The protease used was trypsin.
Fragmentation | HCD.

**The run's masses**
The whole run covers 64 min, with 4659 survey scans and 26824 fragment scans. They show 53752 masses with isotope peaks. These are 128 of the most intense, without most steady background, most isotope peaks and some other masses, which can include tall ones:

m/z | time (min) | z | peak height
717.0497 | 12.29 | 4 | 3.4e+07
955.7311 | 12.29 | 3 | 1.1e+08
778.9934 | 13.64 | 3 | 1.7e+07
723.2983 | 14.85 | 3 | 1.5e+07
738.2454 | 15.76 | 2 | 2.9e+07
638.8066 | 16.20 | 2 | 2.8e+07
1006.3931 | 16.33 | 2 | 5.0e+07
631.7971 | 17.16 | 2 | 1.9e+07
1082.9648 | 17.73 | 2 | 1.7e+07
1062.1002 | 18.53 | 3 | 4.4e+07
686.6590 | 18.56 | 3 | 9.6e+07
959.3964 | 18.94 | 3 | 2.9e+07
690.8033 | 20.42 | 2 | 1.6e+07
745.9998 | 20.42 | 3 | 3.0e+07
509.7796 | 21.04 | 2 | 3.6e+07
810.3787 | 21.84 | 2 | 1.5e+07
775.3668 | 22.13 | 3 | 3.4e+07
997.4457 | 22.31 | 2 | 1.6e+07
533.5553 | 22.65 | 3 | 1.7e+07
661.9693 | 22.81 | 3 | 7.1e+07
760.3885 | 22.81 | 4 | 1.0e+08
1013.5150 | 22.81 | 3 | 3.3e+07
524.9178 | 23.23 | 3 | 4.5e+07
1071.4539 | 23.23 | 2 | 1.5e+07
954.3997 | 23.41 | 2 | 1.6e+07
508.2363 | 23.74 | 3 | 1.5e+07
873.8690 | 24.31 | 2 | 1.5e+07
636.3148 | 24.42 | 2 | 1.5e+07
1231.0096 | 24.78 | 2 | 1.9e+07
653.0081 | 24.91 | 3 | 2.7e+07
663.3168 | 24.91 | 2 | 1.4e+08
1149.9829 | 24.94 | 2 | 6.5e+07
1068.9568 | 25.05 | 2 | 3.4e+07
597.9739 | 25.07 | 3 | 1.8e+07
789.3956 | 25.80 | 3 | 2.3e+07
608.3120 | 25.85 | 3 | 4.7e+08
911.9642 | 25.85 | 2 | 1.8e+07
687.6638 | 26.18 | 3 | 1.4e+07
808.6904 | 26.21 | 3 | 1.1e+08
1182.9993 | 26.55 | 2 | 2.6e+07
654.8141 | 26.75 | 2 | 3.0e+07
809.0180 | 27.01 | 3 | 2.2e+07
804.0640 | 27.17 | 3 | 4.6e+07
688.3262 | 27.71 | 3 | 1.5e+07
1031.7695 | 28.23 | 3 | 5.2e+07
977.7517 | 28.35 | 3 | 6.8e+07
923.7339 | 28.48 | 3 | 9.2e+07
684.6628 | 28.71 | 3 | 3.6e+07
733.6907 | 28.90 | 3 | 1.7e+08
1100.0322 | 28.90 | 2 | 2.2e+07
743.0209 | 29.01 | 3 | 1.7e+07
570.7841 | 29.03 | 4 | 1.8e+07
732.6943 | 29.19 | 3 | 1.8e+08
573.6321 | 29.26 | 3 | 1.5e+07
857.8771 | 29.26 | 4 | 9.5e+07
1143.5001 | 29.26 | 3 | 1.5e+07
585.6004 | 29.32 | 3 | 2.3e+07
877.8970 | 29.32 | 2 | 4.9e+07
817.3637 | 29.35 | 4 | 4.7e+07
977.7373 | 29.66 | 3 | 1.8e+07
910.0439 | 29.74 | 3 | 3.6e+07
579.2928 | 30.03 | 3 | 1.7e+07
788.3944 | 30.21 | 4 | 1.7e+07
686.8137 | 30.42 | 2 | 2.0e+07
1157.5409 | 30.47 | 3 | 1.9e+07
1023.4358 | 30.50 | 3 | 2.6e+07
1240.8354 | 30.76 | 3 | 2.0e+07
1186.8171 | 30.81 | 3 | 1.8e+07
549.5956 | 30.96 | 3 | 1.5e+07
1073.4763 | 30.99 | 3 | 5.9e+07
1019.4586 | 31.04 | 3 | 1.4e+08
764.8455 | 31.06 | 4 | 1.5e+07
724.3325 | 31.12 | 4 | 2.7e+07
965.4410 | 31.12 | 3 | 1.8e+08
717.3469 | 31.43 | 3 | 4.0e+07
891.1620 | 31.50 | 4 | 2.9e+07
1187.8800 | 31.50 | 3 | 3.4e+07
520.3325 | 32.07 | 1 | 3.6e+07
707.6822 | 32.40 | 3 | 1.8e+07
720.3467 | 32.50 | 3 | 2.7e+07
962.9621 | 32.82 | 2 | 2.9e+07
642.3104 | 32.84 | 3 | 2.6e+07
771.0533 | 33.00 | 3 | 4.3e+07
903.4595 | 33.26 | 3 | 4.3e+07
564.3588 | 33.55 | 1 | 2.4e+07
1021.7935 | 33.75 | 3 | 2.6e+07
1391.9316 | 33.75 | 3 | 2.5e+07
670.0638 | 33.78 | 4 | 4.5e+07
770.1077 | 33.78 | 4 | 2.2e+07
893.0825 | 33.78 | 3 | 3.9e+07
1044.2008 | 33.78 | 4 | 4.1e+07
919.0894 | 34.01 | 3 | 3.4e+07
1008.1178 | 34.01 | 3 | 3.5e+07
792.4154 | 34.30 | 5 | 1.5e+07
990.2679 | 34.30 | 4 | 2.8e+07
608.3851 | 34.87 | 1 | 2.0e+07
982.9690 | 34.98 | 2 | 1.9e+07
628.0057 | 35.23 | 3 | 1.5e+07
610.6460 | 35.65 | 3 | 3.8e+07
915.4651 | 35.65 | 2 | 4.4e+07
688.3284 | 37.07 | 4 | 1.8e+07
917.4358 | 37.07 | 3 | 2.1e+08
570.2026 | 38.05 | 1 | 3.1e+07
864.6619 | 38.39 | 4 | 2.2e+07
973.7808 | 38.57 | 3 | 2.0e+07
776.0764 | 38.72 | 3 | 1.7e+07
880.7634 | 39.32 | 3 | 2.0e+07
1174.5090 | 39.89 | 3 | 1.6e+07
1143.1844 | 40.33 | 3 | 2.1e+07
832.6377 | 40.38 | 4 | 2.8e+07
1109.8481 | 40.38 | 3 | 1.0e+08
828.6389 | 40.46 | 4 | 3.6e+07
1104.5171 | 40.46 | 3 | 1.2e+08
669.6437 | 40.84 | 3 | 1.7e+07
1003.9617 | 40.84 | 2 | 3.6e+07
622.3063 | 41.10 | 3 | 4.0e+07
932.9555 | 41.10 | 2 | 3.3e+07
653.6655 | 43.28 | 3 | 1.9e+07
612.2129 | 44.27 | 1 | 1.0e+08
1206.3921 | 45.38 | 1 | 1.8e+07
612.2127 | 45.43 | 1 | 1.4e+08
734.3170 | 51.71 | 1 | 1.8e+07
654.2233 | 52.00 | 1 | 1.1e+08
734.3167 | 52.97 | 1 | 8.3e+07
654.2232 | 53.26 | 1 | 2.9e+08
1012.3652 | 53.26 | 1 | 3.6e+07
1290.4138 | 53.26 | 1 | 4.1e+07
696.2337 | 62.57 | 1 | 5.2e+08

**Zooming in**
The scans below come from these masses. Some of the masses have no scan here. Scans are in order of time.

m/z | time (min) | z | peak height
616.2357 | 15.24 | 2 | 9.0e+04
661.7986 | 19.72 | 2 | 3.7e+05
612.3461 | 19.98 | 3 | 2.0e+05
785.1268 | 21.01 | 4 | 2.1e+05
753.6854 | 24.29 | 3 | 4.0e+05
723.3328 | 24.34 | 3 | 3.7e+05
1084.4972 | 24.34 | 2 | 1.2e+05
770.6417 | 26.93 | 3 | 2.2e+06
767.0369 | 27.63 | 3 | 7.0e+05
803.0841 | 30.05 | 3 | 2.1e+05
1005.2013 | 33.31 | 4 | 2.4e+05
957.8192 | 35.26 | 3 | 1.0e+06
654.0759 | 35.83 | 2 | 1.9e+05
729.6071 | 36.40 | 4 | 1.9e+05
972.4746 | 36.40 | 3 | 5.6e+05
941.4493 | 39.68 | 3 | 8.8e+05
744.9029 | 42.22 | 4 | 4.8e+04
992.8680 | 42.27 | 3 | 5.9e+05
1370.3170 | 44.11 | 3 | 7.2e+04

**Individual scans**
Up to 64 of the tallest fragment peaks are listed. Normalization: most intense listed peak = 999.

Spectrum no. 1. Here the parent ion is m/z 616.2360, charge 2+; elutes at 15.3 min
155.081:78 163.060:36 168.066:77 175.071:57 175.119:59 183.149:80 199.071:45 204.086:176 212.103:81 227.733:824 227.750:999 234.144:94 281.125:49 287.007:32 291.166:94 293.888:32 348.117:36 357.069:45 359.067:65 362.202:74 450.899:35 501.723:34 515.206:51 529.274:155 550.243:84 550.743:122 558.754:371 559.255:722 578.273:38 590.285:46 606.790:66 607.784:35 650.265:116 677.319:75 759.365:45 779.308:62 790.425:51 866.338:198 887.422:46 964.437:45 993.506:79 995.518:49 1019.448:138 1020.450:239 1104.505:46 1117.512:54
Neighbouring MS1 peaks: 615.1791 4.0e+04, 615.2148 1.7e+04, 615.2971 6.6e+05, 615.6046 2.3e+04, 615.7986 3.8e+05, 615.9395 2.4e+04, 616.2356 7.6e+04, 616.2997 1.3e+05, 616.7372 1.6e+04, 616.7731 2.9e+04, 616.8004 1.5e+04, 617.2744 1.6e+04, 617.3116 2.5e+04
Ions assigned:
| m/z | ion |
|---|---|
| 175.07 | a2 |
| 175.12 | y1 |
| 348.12 | b3-H2O |
| 515.21 | y8++ |
| 650.27 | y5 |
| 779.31 | y6 |
| 866.34 | y7 |
Proposed sequence: DSYSEC[+57.0215]NSNR (90%)

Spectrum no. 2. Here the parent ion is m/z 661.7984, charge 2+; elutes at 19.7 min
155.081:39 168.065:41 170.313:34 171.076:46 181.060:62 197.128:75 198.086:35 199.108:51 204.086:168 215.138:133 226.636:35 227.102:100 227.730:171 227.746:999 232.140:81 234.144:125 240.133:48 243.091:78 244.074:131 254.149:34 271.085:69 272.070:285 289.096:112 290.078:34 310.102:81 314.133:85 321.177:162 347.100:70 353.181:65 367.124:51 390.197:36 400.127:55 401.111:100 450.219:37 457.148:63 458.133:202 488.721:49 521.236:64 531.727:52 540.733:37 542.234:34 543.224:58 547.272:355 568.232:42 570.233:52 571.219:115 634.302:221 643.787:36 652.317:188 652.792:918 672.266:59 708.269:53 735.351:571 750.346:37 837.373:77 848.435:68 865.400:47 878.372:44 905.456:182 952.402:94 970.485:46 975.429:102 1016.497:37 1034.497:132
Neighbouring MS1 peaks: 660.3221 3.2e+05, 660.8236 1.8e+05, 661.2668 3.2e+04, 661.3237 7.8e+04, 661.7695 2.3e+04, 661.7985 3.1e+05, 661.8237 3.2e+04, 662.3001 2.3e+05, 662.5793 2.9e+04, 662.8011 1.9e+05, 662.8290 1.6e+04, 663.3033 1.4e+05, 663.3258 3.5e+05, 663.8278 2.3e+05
Ions assigned:
| m/z | ion |
|---|---|
| 197.13 | int. IT-H2O |
| 199.11 | int. PE-CO |
| 215.14 | int. IT |
| 227.10 | int. PE |
| 234.14 | y2 |
| 271.09 | b2-H2O |
| 272.07 | b2-NH3 |
| 289.10 | b2 |
| 290.08 | int. C[+57.0215]E |
| 314.13 | int. SPE |
| 321.18 | y3 |
| 347.10 | int. C[+57.0215]EG |
| 400.13 | b3-H2O |
| 401.11 | b3-NH3 |
| 450.22 | y4 |
| 457.15 | b4-H2O |
| 458.13 | b4-NH3 |
| 547.27 | y5 |
| 570.23 | b5-H2O |
| 571.22 | b5-NH3 |
| 634.30 | y6 |
| 652.79 | precursor-H2O++ |
| 672.27 | b6-NH3 |
| 735.35 | y7 |
| 848.44 | y8 |
| 905.46 | y9 |
| 1016.50 | y10-H2O |
| 1034.50 | y10 |
Proposed sequence: QC[+57.0215]EGITSPESSK (99%)

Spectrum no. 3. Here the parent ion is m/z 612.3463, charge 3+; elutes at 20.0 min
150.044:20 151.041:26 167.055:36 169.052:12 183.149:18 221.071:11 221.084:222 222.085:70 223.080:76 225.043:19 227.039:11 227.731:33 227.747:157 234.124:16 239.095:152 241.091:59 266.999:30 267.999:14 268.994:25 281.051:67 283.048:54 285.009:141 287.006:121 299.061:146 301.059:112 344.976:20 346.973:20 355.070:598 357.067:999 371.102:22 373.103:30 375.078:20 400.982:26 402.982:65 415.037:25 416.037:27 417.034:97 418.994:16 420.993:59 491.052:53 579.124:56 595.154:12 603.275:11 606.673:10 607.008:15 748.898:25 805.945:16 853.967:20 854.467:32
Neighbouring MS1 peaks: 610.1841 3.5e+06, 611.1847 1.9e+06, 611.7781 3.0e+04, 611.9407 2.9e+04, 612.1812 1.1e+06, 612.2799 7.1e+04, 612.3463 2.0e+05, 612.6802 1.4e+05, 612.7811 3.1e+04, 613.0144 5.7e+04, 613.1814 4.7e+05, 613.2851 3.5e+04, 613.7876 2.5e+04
Ions assigned:
| m/z | ion |
|---|---|
| 606.67 | precursor-NH3+++ |
| 607.01 | precursor-NH3+++ iso1 |
| 748.90 | y15++ |
| 853.97 | y17++ |
| 854.47 | y17++ iso1 |
Proposed sequence: KPLGSGSAAPQRPIATQR (60%)

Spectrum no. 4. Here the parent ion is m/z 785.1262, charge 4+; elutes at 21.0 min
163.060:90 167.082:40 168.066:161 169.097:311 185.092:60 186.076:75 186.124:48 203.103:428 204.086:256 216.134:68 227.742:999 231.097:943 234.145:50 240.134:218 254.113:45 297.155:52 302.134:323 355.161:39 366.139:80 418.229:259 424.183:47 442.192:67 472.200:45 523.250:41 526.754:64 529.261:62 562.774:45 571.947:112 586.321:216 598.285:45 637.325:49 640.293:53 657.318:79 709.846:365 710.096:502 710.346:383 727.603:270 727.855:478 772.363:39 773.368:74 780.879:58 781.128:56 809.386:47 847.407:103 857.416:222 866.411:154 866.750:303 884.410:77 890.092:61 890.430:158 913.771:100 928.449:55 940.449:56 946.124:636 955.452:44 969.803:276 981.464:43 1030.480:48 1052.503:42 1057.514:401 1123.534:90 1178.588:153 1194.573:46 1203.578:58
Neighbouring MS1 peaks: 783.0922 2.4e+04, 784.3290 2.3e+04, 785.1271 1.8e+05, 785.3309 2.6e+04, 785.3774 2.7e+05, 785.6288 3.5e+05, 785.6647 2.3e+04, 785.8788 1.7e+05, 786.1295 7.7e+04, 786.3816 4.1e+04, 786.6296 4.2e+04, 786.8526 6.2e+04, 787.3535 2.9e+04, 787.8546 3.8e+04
Ions assigned:
| m/z | ion |
|---|---|
| 167.08 | int. PS-H2O |
| 169.10 | int. AP |
| 185.09 | int. PS |
| 203.10 | a2 |
| 216.13 | y2-H2O |
| 231.10 | b2 |
| 234.15 | y2 |
| 240.13 | int. APA |
| 297.16 | int. PAAG |
| 302.13 | b3 |
| 355.16 | int. AGPE |
| 418.23 | y4 |
| 442.19 | int. PAASD |
| 472.20 | int. PSSAE |
| 523.25 | b6-H2O |
| 529.26 | y11++ |
| 571.95 | y18+++ |
| 586.32 | y6 |
| 598.29 | b7 |
| 709.85 | y30++++ |
| 710.10 | y30++++ iso1 |
| 710.35 | y30++++ iso2 |
| 727.60 | y31++++ |
| 727.86 | y31++++ iso1 |
| 773.37 | y16++ |
| 847.41 | y26+++ |
| 857.42 | y18++ |
| 866.41 | y27+++ |
| 866.75 | y27+++ iso1 |
| 890.09 | y28+++ |
| 890.43 | y28+++ iso1 |
| 913.77 | y29+++ |
| 928.45 | y20++ |
| 946.12 | y30+++ |
| 969.80 | y31+++ |
| 1057.51 | y11 |
Proposed sequence: TEAPAAGPEAK[+57.0215]SDAAPAASDSKPSSAEPAPSSK (25%); else TEAPAAGPE[+57.0215]AKSDAAPAASDSKPSSAEPAPSSK (10%)

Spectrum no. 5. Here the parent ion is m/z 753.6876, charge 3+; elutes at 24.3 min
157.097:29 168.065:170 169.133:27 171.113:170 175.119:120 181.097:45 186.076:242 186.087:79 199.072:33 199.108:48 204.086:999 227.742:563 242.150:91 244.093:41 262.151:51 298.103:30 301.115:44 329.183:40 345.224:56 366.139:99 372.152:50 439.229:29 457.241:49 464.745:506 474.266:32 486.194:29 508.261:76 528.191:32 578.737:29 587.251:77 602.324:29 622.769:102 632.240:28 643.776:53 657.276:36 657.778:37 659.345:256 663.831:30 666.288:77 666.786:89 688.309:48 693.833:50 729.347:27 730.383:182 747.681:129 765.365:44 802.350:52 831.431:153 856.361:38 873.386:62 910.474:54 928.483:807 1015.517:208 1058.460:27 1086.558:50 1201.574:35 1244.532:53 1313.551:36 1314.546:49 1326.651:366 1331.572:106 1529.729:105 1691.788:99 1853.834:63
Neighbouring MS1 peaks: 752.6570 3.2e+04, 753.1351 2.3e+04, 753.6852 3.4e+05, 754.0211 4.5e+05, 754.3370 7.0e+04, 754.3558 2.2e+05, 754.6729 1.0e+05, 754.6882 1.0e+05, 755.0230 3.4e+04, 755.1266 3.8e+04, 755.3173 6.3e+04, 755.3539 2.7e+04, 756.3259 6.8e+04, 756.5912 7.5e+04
Ions assigned:
| m/z | ion |
|---|---|
| 171.11 | b2 |
| 175.12 | y1 |
| 181.10 | int. PT-H2O |
| 186.09 | int. AN |
| 199.11 | int. PT |
| 242.15 | b3 |
| 244.09 | int. QD |
| 301.12 | int. GQD |
| 329.18 | b4 |
| 345.22 | y3 |
| 372.15 | int. AGQD |
| 439.23 | b5-H2O |
| 457.24 | b5 |
| 464.75 | y9++ |
| 474.27 | y4 |
| 508.26 | y10++ |
| 602.32 | y5 |
| 659.35 | y6 |
| 688.31 | b7 |
| 693.83 | y14++ |
| 729.35 | y15++ |
| 730.38 | y7 |
| 747.68 | precursor-H2O+++ |
| 802.35 | b8 |
| 831.43 | y8 |
| 856.36 | b9-NH3 |
| 873.39 | b9 |
| 910.47 | y9-H2O |
| 928.48 | y9 |
| 1015.52 | y10 |
| 1058.46 | b11 |
| 1086.56 | y11 |
| 1201.57 | y12 |
| 1244.53 | b13 |
| 1313.55 | b14-H2O |
| 1314.55 | b14-NH3 |
| 1331.57 | b14 |
Proposed sequence: GLASQC[+57.0215]ANAGQDASPTAGQEAVR (99%)

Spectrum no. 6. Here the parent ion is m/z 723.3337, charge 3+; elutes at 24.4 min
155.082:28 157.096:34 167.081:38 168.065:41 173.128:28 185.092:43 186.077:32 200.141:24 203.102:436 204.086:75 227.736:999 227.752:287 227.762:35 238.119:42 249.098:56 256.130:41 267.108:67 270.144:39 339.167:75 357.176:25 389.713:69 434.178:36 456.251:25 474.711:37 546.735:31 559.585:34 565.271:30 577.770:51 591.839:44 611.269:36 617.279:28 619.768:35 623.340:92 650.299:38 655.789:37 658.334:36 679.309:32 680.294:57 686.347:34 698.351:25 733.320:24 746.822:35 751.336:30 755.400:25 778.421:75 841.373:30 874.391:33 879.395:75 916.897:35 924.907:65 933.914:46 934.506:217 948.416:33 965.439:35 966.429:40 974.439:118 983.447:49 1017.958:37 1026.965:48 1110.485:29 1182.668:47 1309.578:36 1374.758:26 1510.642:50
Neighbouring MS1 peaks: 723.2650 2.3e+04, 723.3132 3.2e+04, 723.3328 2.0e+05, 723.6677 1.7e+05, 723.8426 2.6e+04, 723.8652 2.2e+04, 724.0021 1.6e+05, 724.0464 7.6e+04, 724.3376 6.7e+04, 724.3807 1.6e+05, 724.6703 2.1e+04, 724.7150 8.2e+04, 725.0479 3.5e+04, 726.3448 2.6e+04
Ions assigned:
| m/z | ion |
|---|---|
| 185.09 | y2-H2O |
| 203.10 | y2 |
| 238.12 | int. PSA-H2O |
| 249.10 | b2-H2O |
| 256.13 | int. PSA |
| 267.11 | b2 |
| 357.18 | int. PSAT |
| 434.18 | b4-H2O |
| 456.25 | y5-H2O |
| 474.71 | b9-H2O++ |
| 546.74 | b11-H2O++ |
| 565.27 | b5 |
| 611.27 | b12-NH3++ |
| 619.77 | b12++ |
| 658.33 | y7 |
| 680.29 | b6 |
| 733.32 | b7-H2O |
| 746.82 | b15-H2O++ |
| 751.34 | b7 |
| 874.39 | b18-H2O++ |
| 879.40 | b8 |
| 924.91 | b19-H2O++ |
| 933.91 | b19++ |
| 948.42 | b9-H2O |
| 966.43 | b9 |
| 974.44 | b20-H2O++ |
| 983.45 | b20++ |
| 1017.96 | b21-H2O++ |
| 1026.97 | b21++ |
| 1110.49 | b11 |
| 1309.58 | b13 |
| 1510.64 | b15 |
Proposed sequence: EHANIDAQSGSQASNPSATVSP (99%)

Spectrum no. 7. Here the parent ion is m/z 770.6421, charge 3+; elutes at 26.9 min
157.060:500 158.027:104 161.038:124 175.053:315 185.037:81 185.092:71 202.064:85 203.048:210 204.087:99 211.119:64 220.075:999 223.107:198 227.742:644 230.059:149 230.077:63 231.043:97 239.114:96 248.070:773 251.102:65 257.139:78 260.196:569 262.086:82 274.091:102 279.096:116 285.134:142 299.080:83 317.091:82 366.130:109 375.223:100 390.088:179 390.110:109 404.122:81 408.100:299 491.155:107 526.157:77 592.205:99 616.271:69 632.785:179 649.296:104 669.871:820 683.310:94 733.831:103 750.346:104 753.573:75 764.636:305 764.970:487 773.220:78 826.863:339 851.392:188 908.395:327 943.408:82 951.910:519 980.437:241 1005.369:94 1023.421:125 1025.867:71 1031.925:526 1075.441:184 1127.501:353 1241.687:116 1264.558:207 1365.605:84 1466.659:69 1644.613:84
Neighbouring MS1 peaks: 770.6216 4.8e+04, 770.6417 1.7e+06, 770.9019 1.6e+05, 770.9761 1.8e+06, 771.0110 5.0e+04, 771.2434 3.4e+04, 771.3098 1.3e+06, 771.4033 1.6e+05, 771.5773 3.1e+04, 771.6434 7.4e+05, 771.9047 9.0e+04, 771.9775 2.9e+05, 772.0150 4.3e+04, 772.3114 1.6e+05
Ions assigned:
| m/z | ion |
|---|---|
| 211.12 | int. TH-CO |
| 220.08 | a2 |
| 223.11 | int. SY-CO |
| 230.06 | b2-H2O |
| 230.08 | int. ND |
| 239.11 | int. TH |
| 248.07 | b2 |
| 251.10 | int. SY |
| 257.14 | int. HF-CO |
| 260.20 | y2 |
| 262.09 | int. TC[+57.0215] |
| 279.10 | int. YD |
| 285.13 | int. HF |
| 366.13 | int. SYD |
| 375.22 | y3 |
| 390.09 | b3-H2O |
| 390.11 | int. C[+57.0215]ND |
| 408.10 | b3 |
| 491.16 | int. TC[+57.0215]ND |
| 526.16 | int. C[+57.0215]SYD |
| 592.21 | b10++ |
| 632.79 | y10++ |
| 649.30 | y5 |
| 683.31 | y11++ |
| 733.83 | y12++ |
| 750.35 | y6 |
| 764.64 | precursor-H2O+++ |
| 764.97 | precursor-NH3+++ |
| 773.22 | b6 |
| 826.86 | y14++ |
| 851.39 | y7 |
| 908.40 | y15++ |
| 951.91 | y16++ |
| 980.44 | y8 |
| 1023.42 | y17-NH3++ |
| 1025.87 | b17++ |
| 1031.93 | y17++ |
| 1075.44 | y18++ |
| 1127.50 | y9 |
| 1264.56 | y10 |
| 1365.61 | y11 |
| 1466.66 | y12 |
Proposed sequence: C[+57.0215]SC[+57.0215]SYDATTHFETTC[+57.0215]NDIK (99%)

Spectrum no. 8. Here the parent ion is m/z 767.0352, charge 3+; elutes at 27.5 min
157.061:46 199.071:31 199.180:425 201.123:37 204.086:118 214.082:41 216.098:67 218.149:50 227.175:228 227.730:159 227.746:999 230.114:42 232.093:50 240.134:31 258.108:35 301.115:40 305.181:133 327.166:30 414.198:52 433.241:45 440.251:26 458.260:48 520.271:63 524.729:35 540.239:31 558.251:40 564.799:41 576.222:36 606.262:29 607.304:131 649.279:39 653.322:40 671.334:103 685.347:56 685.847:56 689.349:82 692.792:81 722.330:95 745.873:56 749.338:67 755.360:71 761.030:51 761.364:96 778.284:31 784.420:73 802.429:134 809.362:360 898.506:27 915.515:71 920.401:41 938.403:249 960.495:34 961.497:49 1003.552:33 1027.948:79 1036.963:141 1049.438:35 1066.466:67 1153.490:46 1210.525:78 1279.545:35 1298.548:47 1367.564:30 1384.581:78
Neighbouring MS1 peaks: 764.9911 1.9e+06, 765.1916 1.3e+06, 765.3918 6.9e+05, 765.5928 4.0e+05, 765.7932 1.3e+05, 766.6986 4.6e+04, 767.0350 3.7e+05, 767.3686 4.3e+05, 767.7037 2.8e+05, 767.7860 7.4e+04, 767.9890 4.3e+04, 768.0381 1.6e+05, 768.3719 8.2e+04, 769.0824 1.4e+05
Ions assigned:
| m/z | ion |
|---|---|
| 199.18 | a2 |
| 201.12 | y2-NH3 |
| 214.08 | int. SGS-H2O |
| 216.10 | int. SQ |
| 218.15 | y2 |
| 227.18 | b2 |
| 230.11 | int. QE-CO |
| 232.09 | int. SGS |
| 258.11 | int. QE |
| 305.18 | y3 |
| 433.24 | y4 |
| 440.25 | b5-H2O |
| 458.26 | b5 |
| 520.27 | y5 |
| 524.73 | y10-H2O++ |
| 607.30 | y6 |
| 649.28 | y13++ |
| 671.33 | b8-H2O |
| 689.35 | b8 |
| 692.79 | y14++ |
| 722.33 | y7 |
| 749.34 | y15++ |
| 761.03 | precursor-H2O+++ |
| 761.36 | precursor-NH3+++ |
| 784.42 | b9-H2O |
| 802.43 | b9 |
| 809.36 | y8 |
| 915.52 | b10 |
| 920.40 | y9-H2O |
| 938.40 | y9 |
| 1027.95 | y22-H2O++ |
| 1036.96 | y22++ |
| 1049.44 | y10-NH3 |
| 1066.47 | y10 |
| 1153.49 | y11 |
| 1210.53 | y12 |
| 1279.55 | y13-H2O |
| 1367.56 | y14-NH3 |
| 1384.58 | y14 |
Proposed sequence: IISGSSGSLLSSGSQESDSSQSAK (99%)

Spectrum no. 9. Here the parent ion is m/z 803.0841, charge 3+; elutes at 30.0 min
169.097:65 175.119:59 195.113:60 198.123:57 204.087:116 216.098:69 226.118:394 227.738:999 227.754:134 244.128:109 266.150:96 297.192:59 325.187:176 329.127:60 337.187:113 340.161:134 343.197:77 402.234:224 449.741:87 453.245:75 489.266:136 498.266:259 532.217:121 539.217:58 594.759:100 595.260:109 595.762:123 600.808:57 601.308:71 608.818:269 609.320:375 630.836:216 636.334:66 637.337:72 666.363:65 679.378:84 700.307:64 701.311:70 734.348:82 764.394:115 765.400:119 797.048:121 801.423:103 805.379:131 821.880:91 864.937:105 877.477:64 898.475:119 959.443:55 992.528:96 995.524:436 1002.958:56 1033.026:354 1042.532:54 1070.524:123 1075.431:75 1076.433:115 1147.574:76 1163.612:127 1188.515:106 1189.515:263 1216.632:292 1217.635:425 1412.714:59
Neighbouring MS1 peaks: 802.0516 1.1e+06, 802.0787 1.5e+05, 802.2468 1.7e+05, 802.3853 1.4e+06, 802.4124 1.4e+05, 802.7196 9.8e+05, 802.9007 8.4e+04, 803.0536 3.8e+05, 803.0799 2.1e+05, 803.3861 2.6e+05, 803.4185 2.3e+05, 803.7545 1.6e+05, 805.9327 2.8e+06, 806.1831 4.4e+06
Ions assigned:
| m/z | ion |
|---|---|
| 175.12 | y1 |
| 226.12 | b3-H2O |
| 244.13 | b3 |
| 266.15 | int. PPA |
| 325.19 | b4-H2O |
| 337.19 | int. PPAA |
| 343.20 | b4 |
| 449.74 | y8++ |
| 489.27 | y9-H2O++ |
| 498.27 | y9++ |
| 630.84 | y12++ |
| 679.38 | b8 |
| 801.42 | y7 |
| 864.94 | y18++ |
| 898.48 | y8 |
| 995.52 | y9 |
| 1033.03 | y22++ |
| 1147.57 | b14 |
| 1163.61 | y11 |
| 1412.71 | b17 |
Proposed sequence: AATVPPAAPAGEGGPPAPPPNLTSNR (90%)

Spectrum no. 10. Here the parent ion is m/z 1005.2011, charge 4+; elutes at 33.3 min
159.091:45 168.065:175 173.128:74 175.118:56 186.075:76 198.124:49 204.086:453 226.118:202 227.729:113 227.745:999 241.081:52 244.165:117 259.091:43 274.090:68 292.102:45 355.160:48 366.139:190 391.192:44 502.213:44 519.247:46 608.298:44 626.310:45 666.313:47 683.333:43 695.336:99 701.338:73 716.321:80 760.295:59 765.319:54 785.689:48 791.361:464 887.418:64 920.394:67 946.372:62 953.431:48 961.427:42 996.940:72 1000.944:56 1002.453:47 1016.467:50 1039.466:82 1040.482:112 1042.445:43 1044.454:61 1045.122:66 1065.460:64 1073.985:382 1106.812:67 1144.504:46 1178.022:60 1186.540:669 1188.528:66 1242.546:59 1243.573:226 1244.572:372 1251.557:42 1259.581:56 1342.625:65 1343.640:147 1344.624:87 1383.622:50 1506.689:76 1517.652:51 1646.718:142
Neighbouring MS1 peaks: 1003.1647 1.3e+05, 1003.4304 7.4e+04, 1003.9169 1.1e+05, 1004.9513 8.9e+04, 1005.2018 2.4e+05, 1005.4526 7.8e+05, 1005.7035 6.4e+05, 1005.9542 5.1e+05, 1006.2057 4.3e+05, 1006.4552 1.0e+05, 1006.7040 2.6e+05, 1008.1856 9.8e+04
Ions assigned:
| m/z | ion |
|---|---|
| 159.09 | immonium W |
| 173.13 | a2 |
| 244.17 | y2 |
| 355.16 | int. EPQ |
| 608.30 | y5 |
| 683.33 | b7-H2O |
| 695.34 | y6 |
| 701.34 | b7 |
| 716.32 | y20+++ |
| 791.36 | y22+++ |
| 887.42 | b8 |
| 920.39 | y25+++ |
| 953.43 | y26+++ |
| 1000.94 | precursor-NH3++++ |
| 1016.47 | b9 |
| 1044.45 | y29+++ |
| 1065.46 | y20-NH3++ |
| 1073.99 | y20++ |
| 1178.02 | y22-NH3++ |
| 1186.54 | y22++ |
| 1242.55 | b12-NH3 |
| 1259.58 | b12 |
| 1383.62 | y13 |
| 1517.65 | b14 |
| 1646.72 | b15 |
Proposed sequence: SLNDGTLWESGVEEEPQPESGQHQTEGNSSLSYSNPK (90%)
Looks chimeric with: MAGNEYVGFSNATFQSER [z=2] - y1 175.12, y3 391.19, y4 519.25, y5 666.31, b7 765.32, y12 1342.63

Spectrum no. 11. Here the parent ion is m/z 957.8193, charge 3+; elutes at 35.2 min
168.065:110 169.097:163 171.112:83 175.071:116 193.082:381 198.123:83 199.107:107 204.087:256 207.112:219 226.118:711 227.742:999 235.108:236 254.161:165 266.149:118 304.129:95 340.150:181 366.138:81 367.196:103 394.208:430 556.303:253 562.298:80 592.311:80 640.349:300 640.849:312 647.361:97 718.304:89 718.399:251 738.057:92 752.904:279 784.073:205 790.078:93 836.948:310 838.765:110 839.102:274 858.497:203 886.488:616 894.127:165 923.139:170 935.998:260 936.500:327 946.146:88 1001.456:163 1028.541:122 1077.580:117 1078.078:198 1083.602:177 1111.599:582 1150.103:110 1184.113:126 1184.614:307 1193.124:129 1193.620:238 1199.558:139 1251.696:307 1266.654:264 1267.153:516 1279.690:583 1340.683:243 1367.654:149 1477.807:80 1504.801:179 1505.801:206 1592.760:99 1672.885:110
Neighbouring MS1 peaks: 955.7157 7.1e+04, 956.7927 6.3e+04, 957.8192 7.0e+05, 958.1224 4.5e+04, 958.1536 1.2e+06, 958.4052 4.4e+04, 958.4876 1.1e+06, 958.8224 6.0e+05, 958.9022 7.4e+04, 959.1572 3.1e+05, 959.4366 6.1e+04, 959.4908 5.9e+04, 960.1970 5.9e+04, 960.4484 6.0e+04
Ions assigned:
| m/z | ion |
|---|---|
| 169.10 | int. PA |
| 171.11 | int. PT-CO |
| 175.07 | y2-H2O |
| 193.08 | y2 |
| 198.12 | int. PQ-CO |
| 199.11 | int. PT |
| 207.11 | int. SF-CO |
| 226.12 | int. PQ |
| 235.11 | int. SF |
| 254.16 | b2 |
| 266.15 | int. PPA |
| 340.15 | y3 |
| 367.20 | int. PAPT |
| 394.21 | int. PPAQ |
| 556.30 | b11++ |
| 562.30 | int. PPPAQA |
| 592.31 | int. PQPAPT |
| 640.35 | b13++ |
| 640.85 | b13++ iso1 |
| 647.36 | b6 |
| 718.30 | y7 |
| 718.40 | b7 |
| 752.90 | b15++ |
| 836.95 | b17++ |
| 858.50 | a9 |
| 886.49 | b9 |
| 936.00 | b19++ |
| 936.50 | b19++ iso1 |
| 1001.46 | y10 |
| 1077.58 | b22++ |
| 1078.08 | b22++ iso1 |
| 1083.60 | a11 |
| 1111.60 | b11 |
| 1184.11 | b25-H2O++ |
| 1184.61 | b25-NH3++ |
| 1193.12 | b25++ |
| 1193.62 | b25++ iso1 |
| 1199.56 | y12 |
| 1251.70 | a13 |
| 1266.65 | b26++ |
| 1267.15 | b26++ iso1 |
| 1279.69 | b13 |
| 1367.65 | y14 |
| 1504.80 | b15 |
| 1505.80 | b15 iso1 |
| 1592.76 | y16 |
| 1672.89 | b17 |
Proposed sequence: RPPPAQAPAPQPAPQPAPTPSVGSSFFSS (90%)

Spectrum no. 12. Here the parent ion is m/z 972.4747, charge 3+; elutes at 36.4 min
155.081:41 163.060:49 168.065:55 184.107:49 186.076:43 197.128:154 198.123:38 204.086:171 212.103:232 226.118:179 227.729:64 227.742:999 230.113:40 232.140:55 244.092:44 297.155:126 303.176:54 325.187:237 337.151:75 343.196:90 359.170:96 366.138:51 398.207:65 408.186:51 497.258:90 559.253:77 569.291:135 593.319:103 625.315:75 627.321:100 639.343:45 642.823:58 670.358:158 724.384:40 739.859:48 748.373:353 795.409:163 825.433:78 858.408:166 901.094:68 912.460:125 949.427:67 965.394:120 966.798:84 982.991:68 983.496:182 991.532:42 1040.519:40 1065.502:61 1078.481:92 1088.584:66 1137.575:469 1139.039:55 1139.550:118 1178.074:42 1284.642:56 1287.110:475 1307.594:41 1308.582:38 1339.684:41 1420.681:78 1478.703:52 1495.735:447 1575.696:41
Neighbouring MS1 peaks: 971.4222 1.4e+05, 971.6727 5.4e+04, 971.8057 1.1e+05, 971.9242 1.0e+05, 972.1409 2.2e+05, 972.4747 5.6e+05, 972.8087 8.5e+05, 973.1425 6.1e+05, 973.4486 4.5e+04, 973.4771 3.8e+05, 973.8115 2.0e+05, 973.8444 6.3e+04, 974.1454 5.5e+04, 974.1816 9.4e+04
Ions assigned:
| m/z | ion |
|---|---|
| 184.11 | int. PN-CO |
| 197.13 | b2-H2O |
| 198.12 | int. QP-CO |
| 212.10 | int. PN |
| 226.12 | int. QP |
| 230.11 | int. TQ |
| 232.14 | y2 |
| 244.09 | int. NE |
| 297.16 | int. PQA |
| 303.18 | y3 |
| 325.19 | b3-H2O |
| 343.20 | b3 |
| 359.17 | int. PNF |
| 497.26 | y5 |
| 559.25 | int. PQAFD |
| 569.29 | y11++ |
| 625.32 | y6 |
| 639.34 | b6 |
| 642.82 | y12++ |
| 724.38 | y7 |
| 739.86 | y14-NH3++ |
| 748.37 | y14++ |
| 825.43 | y8 |
| 858.41 | y23+++ |
| 901.09 | y24+++ |
| 912.46 | y9 |
| 966.80 | precursor-NH3+++ |
| 1040.52 | y10 |
| 1065.50 | y19++ |
| 1137.58 | y11 |
| 1139.04 | y20++ |
| 1139.55 | y20++ iso1 |
| 1284.64 | y12 |
| 1287.11 | y23++ |
| 1307.59 | b11 |
| 1420.68 | b12 |
| 1478.70 | y14-NH3 |
| 1495.74 | y14 |
Proposed sequence: LTQPQAFDYNEIPNFPQSTVQGHAGR (99%)

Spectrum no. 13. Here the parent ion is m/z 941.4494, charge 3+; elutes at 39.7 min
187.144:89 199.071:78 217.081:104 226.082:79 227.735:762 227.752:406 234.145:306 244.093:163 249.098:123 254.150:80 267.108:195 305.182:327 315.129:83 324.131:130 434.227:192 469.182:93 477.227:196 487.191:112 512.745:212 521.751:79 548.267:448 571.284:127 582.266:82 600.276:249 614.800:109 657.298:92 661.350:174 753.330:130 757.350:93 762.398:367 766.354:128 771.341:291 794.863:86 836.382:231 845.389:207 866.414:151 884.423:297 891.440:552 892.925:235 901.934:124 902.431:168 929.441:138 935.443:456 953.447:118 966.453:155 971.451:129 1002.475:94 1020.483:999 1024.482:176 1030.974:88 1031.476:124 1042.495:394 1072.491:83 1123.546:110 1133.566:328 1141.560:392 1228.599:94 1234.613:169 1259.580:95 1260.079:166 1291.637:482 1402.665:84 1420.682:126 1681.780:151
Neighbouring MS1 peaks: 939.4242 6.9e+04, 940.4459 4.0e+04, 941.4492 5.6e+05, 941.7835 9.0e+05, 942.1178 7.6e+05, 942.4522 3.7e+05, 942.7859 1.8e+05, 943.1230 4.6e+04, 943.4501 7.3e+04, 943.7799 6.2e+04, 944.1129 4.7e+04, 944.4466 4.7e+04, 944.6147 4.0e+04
Ions assigned:
| m/z | ion |
|---|---|
| 199.07 | int. SE-H2O |
| 217.08 | int. SE |
| 226.08 | int. NE-H2O |
| 234.15 | y2 |
| 244.09 | int. NE |
| 249.10 | b2-H2O |
| 267.11 | b2 |
| 305.18 | y3 |
| 315.13 | int. NEA |
| 324.13 | b3 |
| 434.23 | y4 |
| 469.18 | b4-H2O |
| 477.23 | b9-H2O++ |
| 487.19 | b4 |
| 512.75 | b10-H2O++ |
| 521.75 | b10++ |
| 548.27 | y5 |
| 571.28 | b11++ |
| 582.27 | b5-H2O |
| 600.28 | b5 |
| 614.80 | b12++ |
| 657.30 | b6 |
| 661.35 | y6 |
| 753.33 | b7-H2O |
| 757.35 | b15-H2O++ |
| 762.40 | y7 |
| 766.35 | b15++ |
| 771.34 | b7 |
| 794.86 | b16++ |
| 836.38 | b17-H2O++ |
| 845.39 | b17++ |
| 866.41 | b8-H2O |
| 884.42 | b8 |
| 891.44 | y8 |
| 892.93 | b18-H2O++ |
| 901.93 | b18++ |
| 902.43 | b18++ iso1 |
| 935.44 | precursor-H2O+++ |
| 953.45 | b9-H2O |
| 966.45 | b19++ |
| 971.45 | b9 |
| 1002.48 | y9-H2O |
| 1020.48 | y9 |
| 1024.48 | b10-H2O |
| 1030.97 | b20++ |
| 1031.48 | b20++ iso1 |
| 1042.50 | b10 |
| 1072.49 | b21-H2O++ |
| 1123.55 | b11-H2O |
| 1133.57 | y10 |
| 1141.56 | b11 |
| 1228.60 | b12 |
| 1234.61 | y11 |
| 1259.58 | b24++ |
| 1260.08 | b24++ iso1 |
| 1291.64 | y12 |
| 1402.67 | b14 |
| 1420.68 | y13 |
| 1681.78 | y16 |
Proposed sequence: EHGYLGNLSAVSSSEGTIEETLNEASK (99%)

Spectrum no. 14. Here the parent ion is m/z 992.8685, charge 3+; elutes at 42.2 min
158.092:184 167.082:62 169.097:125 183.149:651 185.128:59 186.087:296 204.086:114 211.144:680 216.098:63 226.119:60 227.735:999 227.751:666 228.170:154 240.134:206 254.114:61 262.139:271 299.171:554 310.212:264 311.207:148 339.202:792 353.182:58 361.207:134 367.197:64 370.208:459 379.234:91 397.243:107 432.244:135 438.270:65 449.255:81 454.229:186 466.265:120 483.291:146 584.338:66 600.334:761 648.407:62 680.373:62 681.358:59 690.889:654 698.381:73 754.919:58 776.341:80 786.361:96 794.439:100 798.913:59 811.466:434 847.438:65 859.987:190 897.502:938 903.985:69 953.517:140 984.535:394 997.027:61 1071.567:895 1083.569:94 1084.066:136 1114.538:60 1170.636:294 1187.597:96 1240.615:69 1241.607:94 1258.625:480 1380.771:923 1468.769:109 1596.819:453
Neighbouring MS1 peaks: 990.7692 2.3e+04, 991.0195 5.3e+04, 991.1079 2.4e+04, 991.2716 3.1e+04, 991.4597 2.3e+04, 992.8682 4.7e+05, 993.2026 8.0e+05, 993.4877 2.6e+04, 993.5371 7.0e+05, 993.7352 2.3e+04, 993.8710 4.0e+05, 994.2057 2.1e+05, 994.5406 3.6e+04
Ions assigned:
| m/z | ion |
|---|---|
| 158.09 | a2 |
| 169.10 | int. AP |
| 183.15 | int. PL-CO |
| 185.13 | int. AI |
| 186.09 | b2 |
| 211.14 | int. PL |
| 216.10 | int. TN |
| 226.12 | int. QP |
| 240.13 | int. PAA |
| 262.14 | y2 |
| 299.17 | b3 |
| 310.21 | int. PLV |
| 339.20 | int. PLQ |
| 353.18 | b4-NH3 |
| 361.21 | y3 |
| 370.21 | b4 |
| 397.24 | int. PLVS |
| 432.24 | y4 |
| 438.27 | int. QPLV |
| 449.26 | y9++ |
| 454.23 | int. PAAVD |
| 466.27 | b5-NH3 |
| 483.29 | b5 |
| 584.34 | b6 |
| 600.33 | y6 |
| 648.41 | int. PLQPLV |
| 680.37 | b7-H2O |
| 681.36 | b7-NH3 |
| 690.89 | y14++ |
| 698.38 | b7 |
| 754.92 | y15++ |
| 794.44 | b8-NH3 |
| 811.47 | b8 |
| 859.99 | y17++ |
| 897.50 | y9 |
| 984.54 | y10 |
| 1071.57 | y11 |
| 1083.57 | y22++ |
| 1084.07 | y22++ iso1 |
| 1170.64 | y12 |
| 1187.60 | b12 |
| 1240.62 | b13-H2O |
| 1241.61 | b13-NH3 |
| 1258.63 | b13 |
| 1380.77 | y14 |
| 1468.77 | b15 |
| 1596.82 | b16 |
Proposed sequence: NAIAITNISSSDAPLQPLVSSPSLPAAVDK (99%)

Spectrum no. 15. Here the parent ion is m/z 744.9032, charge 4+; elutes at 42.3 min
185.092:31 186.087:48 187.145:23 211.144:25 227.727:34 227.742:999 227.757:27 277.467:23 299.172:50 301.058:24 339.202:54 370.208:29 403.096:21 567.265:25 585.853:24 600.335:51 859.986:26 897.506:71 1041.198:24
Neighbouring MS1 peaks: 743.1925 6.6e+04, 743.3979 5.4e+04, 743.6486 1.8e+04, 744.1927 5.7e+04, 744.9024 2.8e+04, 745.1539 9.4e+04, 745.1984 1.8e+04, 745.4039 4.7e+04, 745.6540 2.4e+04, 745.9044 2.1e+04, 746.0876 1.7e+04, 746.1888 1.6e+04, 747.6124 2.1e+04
Same neutral mass as scan 14, in a different charge state and at about the same time. Recurring here: that scan's b2, b3, b4, y6, y9 and y17++.
Ions assigned:
| m/z | ion |
|---|---|
| 186.09 | b2 |
| 299.17 | b3 |
| 370.21 | b4 |
| 600.34 | y6 |
| 859.99 | y17++ |
| 897.51 | y9 |
Proposed sequence: NAIAITNISSSDAPLQPLVSSPSLPAAVDK (60%)

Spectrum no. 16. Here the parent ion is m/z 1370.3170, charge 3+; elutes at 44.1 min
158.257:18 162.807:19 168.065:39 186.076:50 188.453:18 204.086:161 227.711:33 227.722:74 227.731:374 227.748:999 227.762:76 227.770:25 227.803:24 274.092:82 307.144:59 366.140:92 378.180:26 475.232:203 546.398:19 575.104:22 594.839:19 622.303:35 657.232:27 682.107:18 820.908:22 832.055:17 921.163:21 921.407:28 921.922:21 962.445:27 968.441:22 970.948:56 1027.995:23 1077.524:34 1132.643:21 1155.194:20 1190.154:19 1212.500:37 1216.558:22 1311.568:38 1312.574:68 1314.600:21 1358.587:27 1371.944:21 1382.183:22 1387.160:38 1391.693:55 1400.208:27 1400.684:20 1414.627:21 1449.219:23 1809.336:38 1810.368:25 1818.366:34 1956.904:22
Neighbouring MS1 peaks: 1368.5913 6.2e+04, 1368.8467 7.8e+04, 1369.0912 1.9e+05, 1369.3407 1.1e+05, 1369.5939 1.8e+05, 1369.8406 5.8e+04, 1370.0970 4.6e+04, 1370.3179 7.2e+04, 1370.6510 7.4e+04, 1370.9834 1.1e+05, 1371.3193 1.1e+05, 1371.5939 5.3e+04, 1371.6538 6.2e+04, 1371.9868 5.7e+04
Ions assigned:
| m/z | ion |
|---|---|
| 307.14 | y2 |
| 378.18 | y3 |
| 475.23 | y4 |
| 622.30 | y5 |
| 921.41 | b14++ |
| 970.95 | b15++ |
| 1212.50 | y10 |
| 1311.57 | y11 |
| 1358.59 | b10 |
| 1449.22 | b25++ |
| 1809.34 | b31-NH3++ |
| 1956.90 | y18 |
Proposed sequence: EWYQQTHEQQQQLNVLVLASSSTVVMQDESFPAC[+57.0215]K (90%)

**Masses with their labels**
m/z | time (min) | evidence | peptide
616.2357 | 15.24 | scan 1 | DSYSEC[+57.0215]NSNR
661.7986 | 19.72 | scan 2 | QC[+57.0215]EGITSPESSK
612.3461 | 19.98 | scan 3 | KPLGSGSAAPQRPIATQR (uncertain)
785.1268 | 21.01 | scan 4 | TEAPAAGPEAK[+57.0215]SDAAPAASDSKPSSAEPAPSSK (only a guess)
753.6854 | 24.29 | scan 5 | GLASQC[+57.0215]ANAGQDASPTAGQEAVR
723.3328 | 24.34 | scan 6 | EHANIDAQSGSQASNPSATVSP
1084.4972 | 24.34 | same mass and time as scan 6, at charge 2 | EHANIDAQSGSQASNPSATVSP
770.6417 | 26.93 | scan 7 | C[+57.0215]SC[+57.0215]SYDATTHFETTC[+57.0215]NDIK
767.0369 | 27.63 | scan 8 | IISGSSGSLLSSGSQESDSSQSAK
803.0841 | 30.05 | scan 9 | AATVPPAAPAGEGGPPAPPPNLTSNR
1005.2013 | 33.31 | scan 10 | SLNDGTLWESGVEEEPQPESGQHQTEGNSSLSYSNPK
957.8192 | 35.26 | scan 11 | RPPPAQAPAPQPAPQPAPTPSVGSSFFSS
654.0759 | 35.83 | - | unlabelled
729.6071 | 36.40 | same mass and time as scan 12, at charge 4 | LTQPQAFDYNEIPNFPQSTVQGHAGR
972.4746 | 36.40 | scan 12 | LTQPQAFDYNEIPNFPQSTVQGHAGR
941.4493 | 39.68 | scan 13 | EHGYLGNLSAVSSSEGTIEETLNEASK
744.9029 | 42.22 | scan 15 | NAIAITNISSSDAPLQPLVSSPSLPAAVDK (uncertain)
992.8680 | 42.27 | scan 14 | NAIAITNISSSDAPLQPLVSSPSLPAAVDK
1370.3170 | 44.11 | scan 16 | EWYQQTHEQQQQLNVLVLASSSTVVMQDESFPAC[+57.0215]K